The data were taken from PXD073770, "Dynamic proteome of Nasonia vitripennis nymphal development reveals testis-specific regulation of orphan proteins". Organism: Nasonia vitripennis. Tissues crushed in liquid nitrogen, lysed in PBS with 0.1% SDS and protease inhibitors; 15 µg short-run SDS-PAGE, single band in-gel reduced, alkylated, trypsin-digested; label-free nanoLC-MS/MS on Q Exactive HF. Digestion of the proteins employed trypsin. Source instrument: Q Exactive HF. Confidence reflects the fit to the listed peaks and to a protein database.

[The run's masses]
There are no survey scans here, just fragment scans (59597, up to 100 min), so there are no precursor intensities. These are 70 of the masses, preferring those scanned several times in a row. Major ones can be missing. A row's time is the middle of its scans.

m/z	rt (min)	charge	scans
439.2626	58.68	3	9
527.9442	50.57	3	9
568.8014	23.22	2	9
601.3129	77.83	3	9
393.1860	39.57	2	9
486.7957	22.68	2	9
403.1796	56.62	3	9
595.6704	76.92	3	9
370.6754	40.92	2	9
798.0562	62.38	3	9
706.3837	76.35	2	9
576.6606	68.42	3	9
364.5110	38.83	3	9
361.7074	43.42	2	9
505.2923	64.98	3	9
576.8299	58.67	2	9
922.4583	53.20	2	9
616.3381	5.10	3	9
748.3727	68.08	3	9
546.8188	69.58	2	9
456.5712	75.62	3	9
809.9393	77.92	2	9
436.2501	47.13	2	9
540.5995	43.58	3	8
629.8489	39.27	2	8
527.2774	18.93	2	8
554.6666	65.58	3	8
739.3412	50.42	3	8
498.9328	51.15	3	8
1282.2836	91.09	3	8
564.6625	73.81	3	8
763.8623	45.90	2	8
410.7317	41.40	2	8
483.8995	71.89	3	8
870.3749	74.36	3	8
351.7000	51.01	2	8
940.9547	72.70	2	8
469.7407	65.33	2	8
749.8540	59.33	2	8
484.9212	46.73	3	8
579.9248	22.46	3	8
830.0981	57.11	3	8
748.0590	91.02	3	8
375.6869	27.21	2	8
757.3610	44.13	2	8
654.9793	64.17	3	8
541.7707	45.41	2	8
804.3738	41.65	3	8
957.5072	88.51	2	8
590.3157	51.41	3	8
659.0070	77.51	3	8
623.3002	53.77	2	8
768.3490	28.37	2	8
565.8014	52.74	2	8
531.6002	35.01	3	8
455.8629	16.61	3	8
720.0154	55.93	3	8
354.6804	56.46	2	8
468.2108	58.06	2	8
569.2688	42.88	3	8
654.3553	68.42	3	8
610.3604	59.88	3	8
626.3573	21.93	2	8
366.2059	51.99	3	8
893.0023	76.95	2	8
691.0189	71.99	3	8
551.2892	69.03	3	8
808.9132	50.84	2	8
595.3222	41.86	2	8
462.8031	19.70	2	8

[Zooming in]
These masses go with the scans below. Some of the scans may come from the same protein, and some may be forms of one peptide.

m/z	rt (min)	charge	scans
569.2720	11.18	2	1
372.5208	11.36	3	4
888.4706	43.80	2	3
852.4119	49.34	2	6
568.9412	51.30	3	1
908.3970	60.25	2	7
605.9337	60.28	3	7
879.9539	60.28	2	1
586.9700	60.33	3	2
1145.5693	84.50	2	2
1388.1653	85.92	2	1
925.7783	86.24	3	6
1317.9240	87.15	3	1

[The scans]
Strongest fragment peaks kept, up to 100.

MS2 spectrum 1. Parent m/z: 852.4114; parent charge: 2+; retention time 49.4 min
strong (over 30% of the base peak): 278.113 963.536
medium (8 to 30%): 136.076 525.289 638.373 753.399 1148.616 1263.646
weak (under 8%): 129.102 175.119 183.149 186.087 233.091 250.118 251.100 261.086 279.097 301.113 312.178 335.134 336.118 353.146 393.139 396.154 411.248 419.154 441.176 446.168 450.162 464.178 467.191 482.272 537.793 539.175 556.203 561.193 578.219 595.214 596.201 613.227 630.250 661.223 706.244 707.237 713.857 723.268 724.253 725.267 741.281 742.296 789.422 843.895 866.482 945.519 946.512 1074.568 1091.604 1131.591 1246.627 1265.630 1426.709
Top hit: YNYDGQPIDINVHR
Reliability: secure
Also possible: none
Assignments: [(175.12, "y1"), (312.18, "y2"), (411.25, "y3"), (525.29, "y4"), (638.37, "y5"), (753.40, "y6"), (866.48, "y7"), (963.54, "y8"), (482.27, "y8 2+"), (1091.60, "y9"), (1148.62, "y10"), (1263.65, "y11"), (1426.71, "y12"), (713.86, "y12 2+"), (278.11, "b2"), (441.18, "b3"), (556.20, "b4"), (613.23, "b5"), (741.28, "b6"), (945.52, "y8-H2O"), (946.51, "y8-NH3"), (1074.57, "y9-NH3"), (537.79, "y9-NH3 2+"), (1131.59, "y10-NH3"), (1246.63, "y11-NH3"), (261.09, "b2-NH3"), (539.18, "b4-NH3"), (595.21, "b5-H2O"), (596.20, "b5-NH3"), (723.27, "b6-H2O"), (724.25, "b6-NH3"), (250.12, "a2"), (843.90, "prec-NH3 2+"), (186.09, "internal GQ"), (251.10, "internal YD-CO"), (279.10, "internal YD"), (301.11, "internal DGQ"), (336.12, "internal YDG"), (393.14, "internal NYD"), (450.16, "internal NYDG"), (464.18, "internal YDGQ"), (136.08, "immonium Y")]

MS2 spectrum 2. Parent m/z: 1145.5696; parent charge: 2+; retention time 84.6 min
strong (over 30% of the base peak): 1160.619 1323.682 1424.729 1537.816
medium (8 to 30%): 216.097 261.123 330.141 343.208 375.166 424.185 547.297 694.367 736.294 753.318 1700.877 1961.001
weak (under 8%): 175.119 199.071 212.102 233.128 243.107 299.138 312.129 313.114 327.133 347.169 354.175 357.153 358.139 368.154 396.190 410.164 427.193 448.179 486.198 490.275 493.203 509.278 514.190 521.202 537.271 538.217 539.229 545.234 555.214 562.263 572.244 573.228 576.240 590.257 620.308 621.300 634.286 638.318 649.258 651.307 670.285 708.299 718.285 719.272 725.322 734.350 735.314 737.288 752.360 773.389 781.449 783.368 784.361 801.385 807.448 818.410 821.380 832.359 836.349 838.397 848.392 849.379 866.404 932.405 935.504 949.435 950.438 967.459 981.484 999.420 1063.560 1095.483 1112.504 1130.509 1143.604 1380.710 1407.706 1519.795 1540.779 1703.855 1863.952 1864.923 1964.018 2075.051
Top hit: SQNPYYITYPQQLFGFPAR
Reliability: secure
Also possible: none
Assignments: [(175.12, "y1"), (343.21, "y3"), (490.28, "y4"), (547.30, "y5"), (694.37, "y6"), (807.45, "y7"), (935.50, "y8"), (1063.56, "y9"), (1160.62, "y10"), (1323.68, "y11"), (1424.73, "y12"), (1537.82, "y13"), (1700.88, "y14"), (1863.95, "y15"), (1961.00, "y16"), (2075.05, "y17"), (216.10, "b2"), (330.14, "b3"), (427.19, "b4"), (590.26, "b5"), (753.32, "b6"), (866.40, "b7"), (967.46, "b8"), (1130.51, "b9"), (1407.71, "y12-NH3"), (1519.80, "y13-H2O"), (199.07, "b2-NH3"), (312.13, "b3-H2O"), (313.11, "b3-NH3"), (410.16, "b4-NH3"), (572.24, "b5-H2O"), (573.23, "b5-NH3"), (735.31, "b6-H2O"), (736.29, "b6-NH3"), (848.39, "b7-H2O"), (849.38, "b7-NH3"), (949.44, "b8-H2O"), (1112.50, "b9-H2O"), (562.26, "a5"), (725.32, "a6"), (212.10, "internal NP"), (233.13, "internal PY-CO"), (243.11, "internal QN"), (261.12, "internal PY"), (299.14, "internal YY-CO"), (327.13, "internal YY"), (354.18, "internal PQQ"), (375.17, "internal NPY"), (424.19, "internal PYY"), (537.27, "internal PYYI"), (638.32, "internal PYYIT"), (801.39, "internal PYYITY"), (950.44, "b8-H2O isotope")]

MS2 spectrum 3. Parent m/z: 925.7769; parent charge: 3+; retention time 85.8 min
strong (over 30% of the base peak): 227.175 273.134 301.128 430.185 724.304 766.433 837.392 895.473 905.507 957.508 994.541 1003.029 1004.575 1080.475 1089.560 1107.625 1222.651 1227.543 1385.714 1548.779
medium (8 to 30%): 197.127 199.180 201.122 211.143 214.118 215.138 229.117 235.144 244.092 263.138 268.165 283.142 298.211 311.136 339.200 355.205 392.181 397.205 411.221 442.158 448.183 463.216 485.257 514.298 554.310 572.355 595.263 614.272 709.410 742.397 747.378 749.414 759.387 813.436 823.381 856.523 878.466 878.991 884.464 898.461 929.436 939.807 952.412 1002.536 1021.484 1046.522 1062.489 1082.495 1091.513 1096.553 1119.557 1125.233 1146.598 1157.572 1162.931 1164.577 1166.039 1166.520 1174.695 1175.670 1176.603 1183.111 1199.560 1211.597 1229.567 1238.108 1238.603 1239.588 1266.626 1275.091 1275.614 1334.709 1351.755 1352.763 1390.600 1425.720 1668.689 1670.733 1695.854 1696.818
Top hit: HYFFELDQFYYDIVEGHNAIVR
Reliability: secure
Also possible: none
Assignments: [(572.36, "y5"), (709.41, "y6"), (355.21, "y6 2+"), (766.43, "y7"), (895.47, "y8"), (994.54, "y9"), (1107.63, "y10"), (554.31, "y10 2+"), (1222.65, "y11"), (1385.71, "y12"), (1548.78, "y13"), (1695.85, "y14"), (1164.58, "y19 2+"), (1238.11, "y20 2+"), (301.13, "b2"), (595.26, "b4"), (724.30, "b5"), (837.39, "b6"), (952.41, "b7"), (1080.48, "b8"), (1227.54, "b9"), (614.27, "b9 2+"), (1390.60, "b10"), (1668.69, "b12"), (749.41, "y7-NH3"), (1229.57, "y20-NH3 2+"), (430.19, "b3-H2O"), (273.13, "a2"), (201.12, "internal LD-CO"), (229.12, "internal LD"), (244.09, "internal DQ"), (283.14, "internal YF-CO"), (311.14, "internal YF"), (392.18, "internal YDI"), (442.16, "internal YYD"), (1238.60, "y20 2+ isotope")]

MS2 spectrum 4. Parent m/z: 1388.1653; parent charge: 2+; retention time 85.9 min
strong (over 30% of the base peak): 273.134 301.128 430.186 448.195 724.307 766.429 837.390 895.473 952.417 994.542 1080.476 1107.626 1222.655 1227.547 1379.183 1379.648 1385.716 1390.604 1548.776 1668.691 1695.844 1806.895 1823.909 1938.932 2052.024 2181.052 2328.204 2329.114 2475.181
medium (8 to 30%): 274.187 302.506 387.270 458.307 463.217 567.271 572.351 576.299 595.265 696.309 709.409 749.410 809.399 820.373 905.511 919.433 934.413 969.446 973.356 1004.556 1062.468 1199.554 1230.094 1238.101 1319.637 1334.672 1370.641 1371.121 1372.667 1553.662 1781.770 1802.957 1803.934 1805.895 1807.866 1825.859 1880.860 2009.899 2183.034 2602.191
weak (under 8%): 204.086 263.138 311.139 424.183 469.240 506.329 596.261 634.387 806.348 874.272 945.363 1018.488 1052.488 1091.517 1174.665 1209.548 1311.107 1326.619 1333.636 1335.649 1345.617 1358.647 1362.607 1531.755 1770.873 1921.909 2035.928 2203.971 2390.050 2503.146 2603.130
Same neutral mass as scan 3, at another charge and at about the same time. Recurring here: that scan's y8, y9, y10, y11, y12, y13, y14 and y20 2+.
Top hit: HYFFELDQFYYDIVEGHNAIVR
Reliability: secure
Also possible: none
Assignments: [(274.19, "y2"), (387.27, "y3"), (458.31, "y4"), (572.35, "y5"), (709.41, "y6"), (766.43, "y7"), (895.47, "y8"), (994.54, "y9"), (1107.63, "y10"), (1222.66, "y11"), (1385.72, "y12"), (1548.78, "y13"), (1695.84, "y14"), (1823.91, "y15"), (1938.93, "y16"), (2052.02, "y17"), (2181.05, "y18"), (2475.18, "y20"), (1238.10, "y20 2+"), (1319.64, "y21 2+"), (301.13, "b2"), (448.20, "b3"), (595.27, "b4"), (724.31, "b5"), (837.39, "b6"), (952.42, "b7"), (1080.48, "b8"), (1227.55, "b9"), (1390.60, "b10"), (1553.66, "b11"), (1668.69, "b12"), (1781.77, "b13"), (1880.86, "b14"), (2009.90, "b15"), (2203.97, "b17"), (749.41, "y7-NH3"), (1531.76, "y13-NH3"), (1805.90, "y15-H2O"), (1806.90, "y15-NH3"), (1921.91, "y16-NH3"), (1311.11, "y21-NH3 2+"), (430.19, "b3-H2O"), (934.41, "b7-H2O"), (1062.47, "b8-H2O"), (273.13, "a2"), (567.27, "a4"), (696.31, "a5"), (809.40, "a6"), (1052.49, "a8"), (1199.55, "a9"), (1362.61, "a10"), (1379.65, "prec-NH3 2+"), (311.14, "internal YF"), (424.18, "internal FFE")]

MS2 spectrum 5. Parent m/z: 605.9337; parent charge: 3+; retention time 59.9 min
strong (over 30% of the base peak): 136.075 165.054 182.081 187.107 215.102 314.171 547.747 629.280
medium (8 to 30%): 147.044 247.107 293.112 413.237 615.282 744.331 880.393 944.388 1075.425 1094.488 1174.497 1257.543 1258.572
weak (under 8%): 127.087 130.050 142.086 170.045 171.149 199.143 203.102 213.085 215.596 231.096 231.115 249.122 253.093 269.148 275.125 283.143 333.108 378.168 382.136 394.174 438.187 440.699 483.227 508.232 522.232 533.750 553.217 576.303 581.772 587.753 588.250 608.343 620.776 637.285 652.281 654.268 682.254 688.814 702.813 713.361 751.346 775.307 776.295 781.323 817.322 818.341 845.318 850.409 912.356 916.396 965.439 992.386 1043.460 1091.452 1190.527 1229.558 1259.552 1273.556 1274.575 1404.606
Top hit: DVVVYHHDEYFTEY
Reliability: secure
Also possible: none
Assignments: [(182.08, "y1"), (215.10, "b2"), (314.17, "b3"), (413.24, "b4"), (576.30, "b5"), (713.36, "b6"), (850.41, "b7"), (965.44, "b8"), (483.23, "b8 2+"), (1094.49, "b9"), (547.75, "b9 2+"), (1257.54, "b10"), (629.28, "b10 2+"), (1404.61, "b11"), (702.81, "b11 2+"), (293.11, "y2-H2O"), (744.33, "b12-H2O 2+"), (187.11, "a2"), (1229.56, "a10"), (171.15, "internal VV-CO"), (199.14, "internal VV"), (203.10, "internal TE-CO"), (213.09, "internal TE-H2O"), (231.10, "internal TE"), (249.12, "internal FT"), (253.09, "internal HD"), (275.13, "internal HH"), (378.17, "internal FTE"), (382.14, "internal HDE"), (438.19, "internal YHH"), (553.22, "internal YHHD"), (136.08, "immonium Y")]

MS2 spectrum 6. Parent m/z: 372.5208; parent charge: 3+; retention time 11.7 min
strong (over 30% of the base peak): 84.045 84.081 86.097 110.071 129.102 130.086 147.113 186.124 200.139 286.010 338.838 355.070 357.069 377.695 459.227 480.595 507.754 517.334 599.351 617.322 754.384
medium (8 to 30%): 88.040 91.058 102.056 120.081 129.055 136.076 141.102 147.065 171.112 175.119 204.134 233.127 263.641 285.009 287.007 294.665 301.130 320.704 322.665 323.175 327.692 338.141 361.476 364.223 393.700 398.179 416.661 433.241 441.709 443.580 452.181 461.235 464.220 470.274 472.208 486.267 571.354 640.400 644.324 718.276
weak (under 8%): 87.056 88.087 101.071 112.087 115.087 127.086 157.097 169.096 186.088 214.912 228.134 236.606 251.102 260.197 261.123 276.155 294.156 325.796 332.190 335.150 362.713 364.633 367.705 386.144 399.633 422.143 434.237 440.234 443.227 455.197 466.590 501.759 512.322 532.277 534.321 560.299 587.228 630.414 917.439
Top hit: TPYHGVEQGK
Reliability: secure
Also possible: none
Assignments: [(147.11, "y1"), (204.13, "y2"), (332.19, "y3"), (461.24, "y4"), (560.30, "y5"), (617.32, "y6"), (754.38, "y7"), (377.70, "y7 2+"), (917.44, "y8"), (459.23, "y8 2+"), (507.75, "y9 2+"), (338.84, "y9 3+"), (129.10, "y1-H2O"), (130.09, "y1-NH3"), (186.12, "y2-H2O"), (443.23, "y4-H2O"), (171.11, "a2"), (294.16, "internal HGV"), (398.18, "internal PYH"), (84.05, "immonium E-H2O"), (84.08, "immonium K-NH3"), (101.07, "immonium Q"), (102.06, "immonium E"), (110.07, "immonium H"), (136.08, "immonium Y")]

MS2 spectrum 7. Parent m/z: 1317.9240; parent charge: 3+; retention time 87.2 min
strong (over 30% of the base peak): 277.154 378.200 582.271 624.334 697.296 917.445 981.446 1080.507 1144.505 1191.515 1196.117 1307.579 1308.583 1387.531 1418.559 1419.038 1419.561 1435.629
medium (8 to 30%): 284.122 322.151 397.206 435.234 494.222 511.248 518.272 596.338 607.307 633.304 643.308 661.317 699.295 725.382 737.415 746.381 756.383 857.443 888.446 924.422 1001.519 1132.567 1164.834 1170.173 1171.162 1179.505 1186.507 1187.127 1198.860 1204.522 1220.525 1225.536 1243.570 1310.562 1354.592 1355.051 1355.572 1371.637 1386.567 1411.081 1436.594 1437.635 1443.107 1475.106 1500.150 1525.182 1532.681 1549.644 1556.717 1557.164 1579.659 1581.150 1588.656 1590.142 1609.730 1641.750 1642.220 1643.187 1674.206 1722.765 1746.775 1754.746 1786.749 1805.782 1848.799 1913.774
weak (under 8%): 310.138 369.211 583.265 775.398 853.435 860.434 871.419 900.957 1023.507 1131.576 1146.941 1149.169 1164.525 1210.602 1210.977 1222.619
Top hit: unknown

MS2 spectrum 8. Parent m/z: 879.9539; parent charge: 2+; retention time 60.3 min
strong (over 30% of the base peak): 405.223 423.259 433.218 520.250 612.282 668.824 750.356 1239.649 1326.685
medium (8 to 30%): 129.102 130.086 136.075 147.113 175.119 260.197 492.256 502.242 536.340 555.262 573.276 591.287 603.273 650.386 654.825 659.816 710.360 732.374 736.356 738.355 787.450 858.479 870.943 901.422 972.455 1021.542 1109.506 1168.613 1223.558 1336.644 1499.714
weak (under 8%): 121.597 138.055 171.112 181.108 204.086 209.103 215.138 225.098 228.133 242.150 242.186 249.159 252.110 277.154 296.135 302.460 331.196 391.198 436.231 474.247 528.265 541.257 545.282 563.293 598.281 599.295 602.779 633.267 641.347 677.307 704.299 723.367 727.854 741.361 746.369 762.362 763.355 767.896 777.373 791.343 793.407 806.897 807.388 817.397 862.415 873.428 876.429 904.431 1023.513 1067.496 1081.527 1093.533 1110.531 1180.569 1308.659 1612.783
Top hit: (-17.03)-QLAHSAFYAHNIYLK
Reliability: secure
Also possible: none
Assignments: [(147.11, "y1"), (260.20, "y2"), (423.26, "y3"), (536.34, "y4"), (650.39, "y5"), (787.45, "y6"), (858.48, "y7"), (1021.54, "y8"), (1168.61, "y9"), (1239.65, "y10"), (1326.69, "y11"), (732.37, "y12 2+"), (767.90, "y13 2+"), (433.22, "b4"), (520.25, "b5"), (591.29, "b6"), (738.36, "b7"), (901.42, "b8"), (972.46, "b9"), (1109.51, "b10"), (555.26, "b10 2+"), (1223.56, "b11"), (612.28, "b11 2+"), (1336.64, "b12"), (668.82, "b12 2+"), (1499.71, "b13"), (750.36, "b13 2+"), (1612.78, "b14"), (806.90, "b14 2+"), (129.10, "y1-H2O"), (130.09, "y1-NH3"), (242.19, "y2-H2O"), (1308.66, "y11-H2O"), (723.37, "y12-H2O 2+"), (502.24, "b5-H2O"), (573.28, "b6-H2O"), (603.27, "b11-H2O 2+"), (659.82, "b12-H2O 2+"), (405.22, "a4"), (492.26, "a5"), (563.29, "a6"), (710.36, "a7"), (873.43, "a8"), (870.94, "prec-H2O 2+"), (181.11, "internal AH-CO"), (209.10, "internal AH"), (225.10, "internal HS"), (228.13, "internal NI"), (249.16, "internal IY-CO"), (252.11, "internal HN"), (277.15, "internal IY"), (296.14, "internal AHS"), (391.20, "internal NIY"), (436.23, "internal AHNI"), (136.08, "immonium Y")]

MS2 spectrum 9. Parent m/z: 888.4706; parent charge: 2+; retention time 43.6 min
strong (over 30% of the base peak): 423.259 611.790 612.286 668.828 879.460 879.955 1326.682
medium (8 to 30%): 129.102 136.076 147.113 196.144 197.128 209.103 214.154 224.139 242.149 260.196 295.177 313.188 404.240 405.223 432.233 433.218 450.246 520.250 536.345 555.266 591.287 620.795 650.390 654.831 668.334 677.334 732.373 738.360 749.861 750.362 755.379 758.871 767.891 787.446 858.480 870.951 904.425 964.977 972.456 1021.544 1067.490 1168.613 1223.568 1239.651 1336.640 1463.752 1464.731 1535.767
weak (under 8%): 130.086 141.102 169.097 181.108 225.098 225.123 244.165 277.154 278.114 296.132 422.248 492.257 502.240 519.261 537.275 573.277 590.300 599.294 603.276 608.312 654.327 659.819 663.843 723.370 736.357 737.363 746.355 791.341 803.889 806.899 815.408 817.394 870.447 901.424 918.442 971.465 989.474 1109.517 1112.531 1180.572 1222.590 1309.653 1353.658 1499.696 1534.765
Relative to scan 8, this peptide measures about 17.03 Da heavier. Recurring here: scan 8's y6, y7, y8, y9, y10, y11, y12 2+ and y13 2+. Shifted by that mass: scan 8's b4 to 450.25, b5 to 537.28, b6 to 608.31, b7 to 755.38, b8 to 918.44.
Top hit: QLAHSAFYAHNIYLK
Reliability: probable
Also possible: none
Assignments: [(147.11, "y1"), (260.20, "y2"), (423.26, "y3"), (536.35, "y4"), (650.39, "y5"), (787.45, "y6"), (858.48, "y7"), (1021.54, "y8"), (1168.61, "y9"), (1239.65, "y10"), (1326.68, "y11"), (663.84, "y11 2+"), (1463.75, "y12"), (732.37, "y12 2+"), (1534.77, "y13"), (767.89, "y13 2+"), (242.15, "b2"), (313.19, "b3"), (450.25, "b4"), (537.28, "b5"), (608.31, "b6"), (755.38, "b7"), (918.44, "b8"), (989.47, "b9"), (620.80, "b11 2+"), (1353.66, "b12"), (677.33, "b12 2+"), (758.87, "b13 2+"), (815.41, "b14 2+"), (129.10, "y1-H2O"), (130.09, "y1-NH3"), (1309.65, "y11-NH3"), (654.83, "y11-H2O 2+"), (723.37, "y12-H2O 2+"), (224.14, "b2-H2O"), (225.12, "b2-NH3"), (295.18, "b3-H2O"), (432.23, "b4-H2O"), (433.22, "b4-NH3"), (519.26, "b5-H2O"), (520.25, "b5-NH3"), (590.30, "b6-H2O"), (591.29, "b6-NH3"), (737.36, "b7-H2O"), (738.36, "b7-NH3"), (901.42, "b8-NH3"), (971.47, "b9-H2O"), (972.46, "b9-NH3"), (1109.52, "b10-NH3"), (555.27, "b10-NH3 2+"), (1222.59, "b11-H2O"), (1223.57, "b11-NH3"), (611.79, "b11-H2O 2+"), (612.29, "b11-NH3 2+"), (1336.64, "b12-NH3"), (668.33, "b12-H2O 2+"), (668.83, "b12-NH3 2+"), (1499.70, "b13-NH3"), (749.86, "b13-H2O 2+"), (750.36, "b13-NH3 2+"), (806.90, "b14-NH3 2+"), (214.15, "a2"), (422.25, "a4"), (879.46, "prec-H2O 2+"), (879.96, "prec-NH3 2+"), (181.11, "internal AH-CO"), (209.10, "internal AH"), (225.10, "internal HS"), (277.15, "internal IY"), (296.13, "internal AHS"), (136.08, "immonium Y"), (1535.77, "y13 isotope")]

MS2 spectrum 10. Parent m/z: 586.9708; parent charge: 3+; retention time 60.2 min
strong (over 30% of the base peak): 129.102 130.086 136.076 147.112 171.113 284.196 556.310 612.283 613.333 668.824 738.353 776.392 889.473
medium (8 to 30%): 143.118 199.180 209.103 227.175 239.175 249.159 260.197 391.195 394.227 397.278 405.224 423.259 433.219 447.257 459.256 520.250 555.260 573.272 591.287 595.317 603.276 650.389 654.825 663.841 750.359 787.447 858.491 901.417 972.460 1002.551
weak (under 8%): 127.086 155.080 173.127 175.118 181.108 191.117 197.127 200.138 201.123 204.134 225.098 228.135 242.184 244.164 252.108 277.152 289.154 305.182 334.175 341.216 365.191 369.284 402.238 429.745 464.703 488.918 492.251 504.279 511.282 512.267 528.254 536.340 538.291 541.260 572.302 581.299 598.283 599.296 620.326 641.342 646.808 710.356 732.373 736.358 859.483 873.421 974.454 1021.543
Same neutral mass as scan 8, at another charge and at about the same time. Shared peaks include scan 8's y2, y3, y4, y5, y6, y7, y8 and y12 2+.
Top hit: (-17.03)-QLAHSAFYAHNIYLK
Reliability: secure
Also possible: none
Assignments: [(147.11, "y1"), (260.20, "y2"), (423.26, "y3"), (536.34, "y4"), (650.39, "y5"), (787.45, "y6"), (394.23, "y6 2+"), (858.49, "y7"), (429.75, "y7 2+"), (1021.54, "y8"), (511.28, "y8 2+"), (620.33, "y10 2+"), (663.84, "y11 2+"), (732.37, "y12 2+"), (512.27, "y13 3+"), (433.22, "b4"), (520.25, "b5"), (591.29, "b6"), (738.35, "b7"), (901.42, "b8"), (972.46, "b9"), (555.26, "b10 2+"), (612.28, "b11 2+"), (668.82, "b12 2+"), (750.36, "b13 2+"), (129.10, "y1-H2O"), (130.09, "y1-NH3"), (242.18, "y2-H2O"), (573.27, "b6-H2O"), (603.28, "b11-H2O 2+"), (197.13, "a2"), (405.22, "a4"), (710.36, "a7"), (873.42, "a8"), (581.30, "prec-NH3 3+"), (181.11, "internal AH-CO"), (200.14, "internal NI-CO"), (209.10, "internal AH"), (225.10, "internal HS"), (228.14, "internal NI"), (249.16, "internal IY-CO"), (252.11, "internal HN"), (277.15, "internal IY"), (365.19, "internal HNI"), (391.20, "internal NIY"), (504.28, "internal NIYL"), (528.25, "internal HNIY"), (136.08, "immonium Y")]

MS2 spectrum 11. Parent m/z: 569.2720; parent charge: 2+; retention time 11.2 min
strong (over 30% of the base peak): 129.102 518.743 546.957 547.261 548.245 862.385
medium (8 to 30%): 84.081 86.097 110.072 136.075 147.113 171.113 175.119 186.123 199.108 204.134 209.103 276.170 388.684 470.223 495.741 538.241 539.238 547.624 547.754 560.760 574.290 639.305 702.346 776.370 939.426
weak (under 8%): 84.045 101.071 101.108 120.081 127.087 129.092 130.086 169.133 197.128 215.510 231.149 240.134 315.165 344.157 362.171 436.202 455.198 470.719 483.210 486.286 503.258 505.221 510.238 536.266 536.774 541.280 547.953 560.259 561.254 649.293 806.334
Against scan 6, this peptide measures about 21.99 Da heavier. The peaks in common include scan 6's y1 and y2. Shifted by that mass, divided by the ion's charge: that scan's y6 to 639.31, y7 to 776.37, y7 2+ to 388.68, y8 to 939.43, y8 2+ to 470.22.
Top hit: TPYHGVEQGK, carrying a sodium ion in place of a proton (+21.982 Da) at an undetermined site
Reliability: probable
Also possible: none
Assignments: [(147.11, "y1"), (204.13, "y2"), (483.21, "y4"), (639.31, "y6"), (776.37, "y7"), (388.68, "y7 2+"), (939.43, "y8"), (470.22, "y8 2+"), (518.74, "y9 2+"), (199.11, "b2"), (362.17, "b3"), (806.33, "b7"), (129.10, "y1-H2O"), (130.09, "y1-NH3"), (186.12, "y2-H2O"), (315.17, "y3-NH3"), (510.24, "y9-NH3 2+"), (344.16, "b3-H2O"), (538.24, "b5-H2O"), (171.11, "a2"), (560.26, "prec-H2O 2+"), (560.76, "prec-NH3 2+"), (84.05, "immonium Q-NH3"), (84.08, "immonium K-NH3"), (101.07, "immonium Q"), (101.11, "immonium K"), (110.07, "immonium H"), (136.08, "immonium Y")]

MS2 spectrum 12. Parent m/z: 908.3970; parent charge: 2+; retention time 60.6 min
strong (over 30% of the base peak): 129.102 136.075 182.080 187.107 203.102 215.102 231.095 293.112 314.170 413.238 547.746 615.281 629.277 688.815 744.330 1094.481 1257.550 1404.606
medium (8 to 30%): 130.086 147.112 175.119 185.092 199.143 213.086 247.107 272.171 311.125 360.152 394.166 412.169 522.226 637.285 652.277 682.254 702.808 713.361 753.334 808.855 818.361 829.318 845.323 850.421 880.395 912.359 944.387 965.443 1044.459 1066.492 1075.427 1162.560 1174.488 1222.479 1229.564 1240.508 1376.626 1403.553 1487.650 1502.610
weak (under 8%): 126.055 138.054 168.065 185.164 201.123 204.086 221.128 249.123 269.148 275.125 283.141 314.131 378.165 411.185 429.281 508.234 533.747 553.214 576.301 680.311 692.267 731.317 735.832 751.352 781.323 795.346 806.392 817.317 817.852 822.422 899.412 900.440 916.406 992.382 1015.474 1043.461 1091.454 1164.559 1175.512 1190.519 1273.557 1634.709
Same neutral mass as scan 5, in a different charge state. Shared peaks include scan 5's b8, b9, b9 2+, b10, b10 2+, b11, b11 2+ and y1.
Top hit: DVVVYHHDEYFTEY
Reliability: secure
Also possible: none
Assignments: [(182.08, "y1"), (311.13, "y2"), (412.17, "y3"), (1403.55, "y10"), (1502.61, "y11"), (215.10, "b2"), (314.17, "b3"), (413.24, "b4"), (576.30, "b5"), (713.36, "b6"), (850.42, "b7"), (965.44, "b8"), (1094.48, "b9"), (547.75, "b9 2+"), (1257.55, "b10"), (629.28, "b10 2+"), (1404.61, "b11"), (702.81, "b11 2+"), (753.33, "b12 2+"), (1634.71, "b13"), (817.85, "b13 2+"), (293.11, "y2-H2O"), (1222.48, "y9-H2O"), (1487.65, "b12-H2O"), (744.33, "b12-H2O 2+"), (808.86, "b13-H2O 2+"), (187.11, "a2"), (822.42, "a7"), (1066.49, "a9"), (1376.63, "a11"), (199.14, "internal VV"), (203.10, "internal TE-CO"), (213.09, "internal TE-H2O"), (221.13, "internal FT-CO"), (231.10, "internal TE"), (249.12, "internal FT"), (275.13, "internal HH"), (360.15, "internal FTE-H2O"), (378.17, "internal FTE"), (553.21, "internal YHHD"), (136.08, "immonium Y")]

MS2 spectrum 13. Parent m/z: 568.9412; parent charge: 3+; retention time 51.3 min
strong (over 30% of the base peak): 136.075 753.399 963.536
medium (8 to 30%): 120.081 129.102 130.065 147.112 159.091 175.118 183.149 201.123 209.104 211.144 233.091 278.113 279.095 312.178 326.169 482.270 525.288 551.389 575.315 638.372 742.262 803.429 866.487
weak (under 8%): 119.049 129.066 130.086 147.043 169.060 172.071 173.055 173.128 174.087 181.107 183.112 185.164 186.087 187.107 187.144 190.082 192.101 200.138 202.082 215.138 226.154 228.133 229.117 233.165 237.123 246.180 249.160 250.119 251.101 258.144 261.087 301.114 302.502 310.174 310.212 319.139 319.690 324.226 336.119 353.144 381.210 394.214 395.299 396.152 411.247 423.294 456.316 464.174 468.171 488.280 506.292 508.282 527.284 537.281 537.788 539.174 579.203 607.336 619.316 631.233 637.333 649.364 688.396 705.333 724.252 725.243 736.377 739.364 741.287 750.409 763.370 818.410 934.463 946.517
Top hit: YNYDGQPIDINVHR with an M+1 precursor
Reliability: uncertain
Also possible: YNYDGQ(+0.98)PIDINVHR (outside chance); YN(+0.98)YDGQPIDINVHR (outside chance)
Assignments for the first candidate: [(175.12, "y1"), (312.18, "y2"), (411.25, "y3"), (525.29, "y4"), (638.37, "y5"), (319.69, "y5 2+"), (753.40, "y6"), (866.49, "y7"), (963.54, "y8"), (482.27, "y8 2+"), (278.11, "b2"), (741.29, "b6"), (394.21, "y3-NH3"), (736.38, "y6-NH3"), (946.52, "y8-NH3"), (537.79, "y9-NH3 2+"), (261.09, "b2-NH3"), (539.17, "b4-NH3"), (724.25, "b6-NH3"), (250.12, "a2"), (173.06, "internal DG"), (183.15, "internal PI-CO"), (186.09, "internal GQ"), (200.14, "internal IN-CO"), (201.12, "internal ID-CO"), (211.14, "internal PI"), (228.13, "internal IN"), (229.12, "internal ID"), (251.10, "internal YD-CO"), (279.10, "internal YD"), (301.11, "internal DGQ"), (326.17, "internal PID"), (336.12, "internal YDG"), (464.17, "internal YDGQ"), (136.08, "immonium Y")]

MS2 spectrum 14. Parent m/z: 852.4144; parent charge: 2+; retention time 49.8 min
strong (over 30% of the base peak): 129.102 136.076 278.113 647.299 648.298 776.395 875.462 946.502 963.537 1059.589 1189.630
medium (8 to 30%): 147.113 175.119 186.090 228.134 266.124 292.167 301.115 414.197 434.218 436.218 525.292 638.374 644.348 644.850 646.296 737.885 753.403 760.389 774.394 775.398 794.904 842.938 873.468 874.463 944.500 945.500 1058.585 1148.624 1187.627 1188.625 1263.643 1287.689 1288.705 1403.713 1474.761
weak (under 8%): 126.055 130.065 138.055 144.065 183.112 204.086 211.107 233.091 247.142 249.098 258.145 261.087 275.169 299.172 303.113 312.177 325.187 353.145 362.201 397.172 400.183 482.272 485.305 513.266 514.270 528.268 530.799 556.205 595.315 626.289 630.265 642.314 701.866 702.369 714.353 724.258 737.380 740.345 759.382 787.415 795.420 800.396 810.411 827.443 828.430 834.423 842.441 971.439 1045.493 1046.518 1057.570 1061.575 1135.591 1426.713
Same precursor as scan 1 and at about the same time. Recurring here: scan 1's y4, y5, y6, y8, y8 2+, y10, y11 and y12.
Top hit: YNYDGQPIDINVHR
Reliability: secure
Also possible: none
Assignments: [(175.12, "y1"), (312.18, "y2"), (525.29, "y4"), (638.37, "y5"), (753.40, "y6"), (963.54, "y8"), (482.27, "y8 2+"), (1148.62, "y10"), (1263.64, "y11"), (1426.71, "y12"), (278.11, "b2"), (556.21, "b4"), (946.50, "y8-NH3"), (261.09, "b2-NH3"), (724.26, "b6-NH3"), (301.12, "internal DGQ"), (136.08, "immonium Y")]

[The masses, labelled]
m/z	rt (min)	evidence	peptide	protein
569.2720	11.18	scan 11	TPYHGVEQGK with a sodium ion in place of a proton (+21.982 Da) (unlocalised)	Uncharacterized protein (A0A7M7PXX6)
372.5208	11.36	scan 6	TPYHGVEQGK	Uncharacterized protein (A0A7M7PXX6)
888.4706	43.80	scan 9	QLAHSAFYAHNIYLK	Uncharacterized protein (A0A7M7PXX6)
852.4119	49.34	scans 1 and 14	YNYDGQPIDINVHR	Uncharacterized protein (A0A7M7PXX6)
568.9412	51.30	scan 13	YNYDGQPIDINVHR with an M+1 precursor (modification uncertain)	Uncharacterized protein (A0A7M7PXX6)
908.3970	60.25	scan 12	DVVVYHHDEYFTEY	Uncharacterized protein (A0A7M7PXX6)
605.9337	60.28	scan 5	DVVVYHHDEYFTEY	Uncharacterized protein (A0A7M7PXX6)
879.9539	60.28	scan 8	(-17.03)-QLAHSAFYAHNIYLK	Uncharacterized protein (A0A7M7PXX6)
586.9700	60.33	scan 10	(-17.03)-QLAHSAFYAHNIYLK	Uncharacterized protein (A0A7M7PXX6)
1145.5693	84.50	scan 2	SQNPYYITYPQQLFGFPAR	Uncharacterized protein (A0A7M7PXX6)
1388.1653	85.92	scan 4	HYFFELDQFYYDIVEGHNAIVR	Uncharacterized protein (A0A7M7PXX6)
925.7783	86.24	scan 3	HYFFELDQFYYDIVEGHNAIVR	Uncharacterized protein (A0A7M7PXX6)
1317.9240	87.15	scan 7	no label	-

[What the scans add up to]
- Scans 1, 2, 3, 4, 5, 6, 8, 9, 10, 11, 12, 13 and 14: 6 peptides of Uncharacterized protein (A0A7M7PXX6). These scans cover residues 549-584, 612-630, 815-824 and 909-937 of its 937 residues.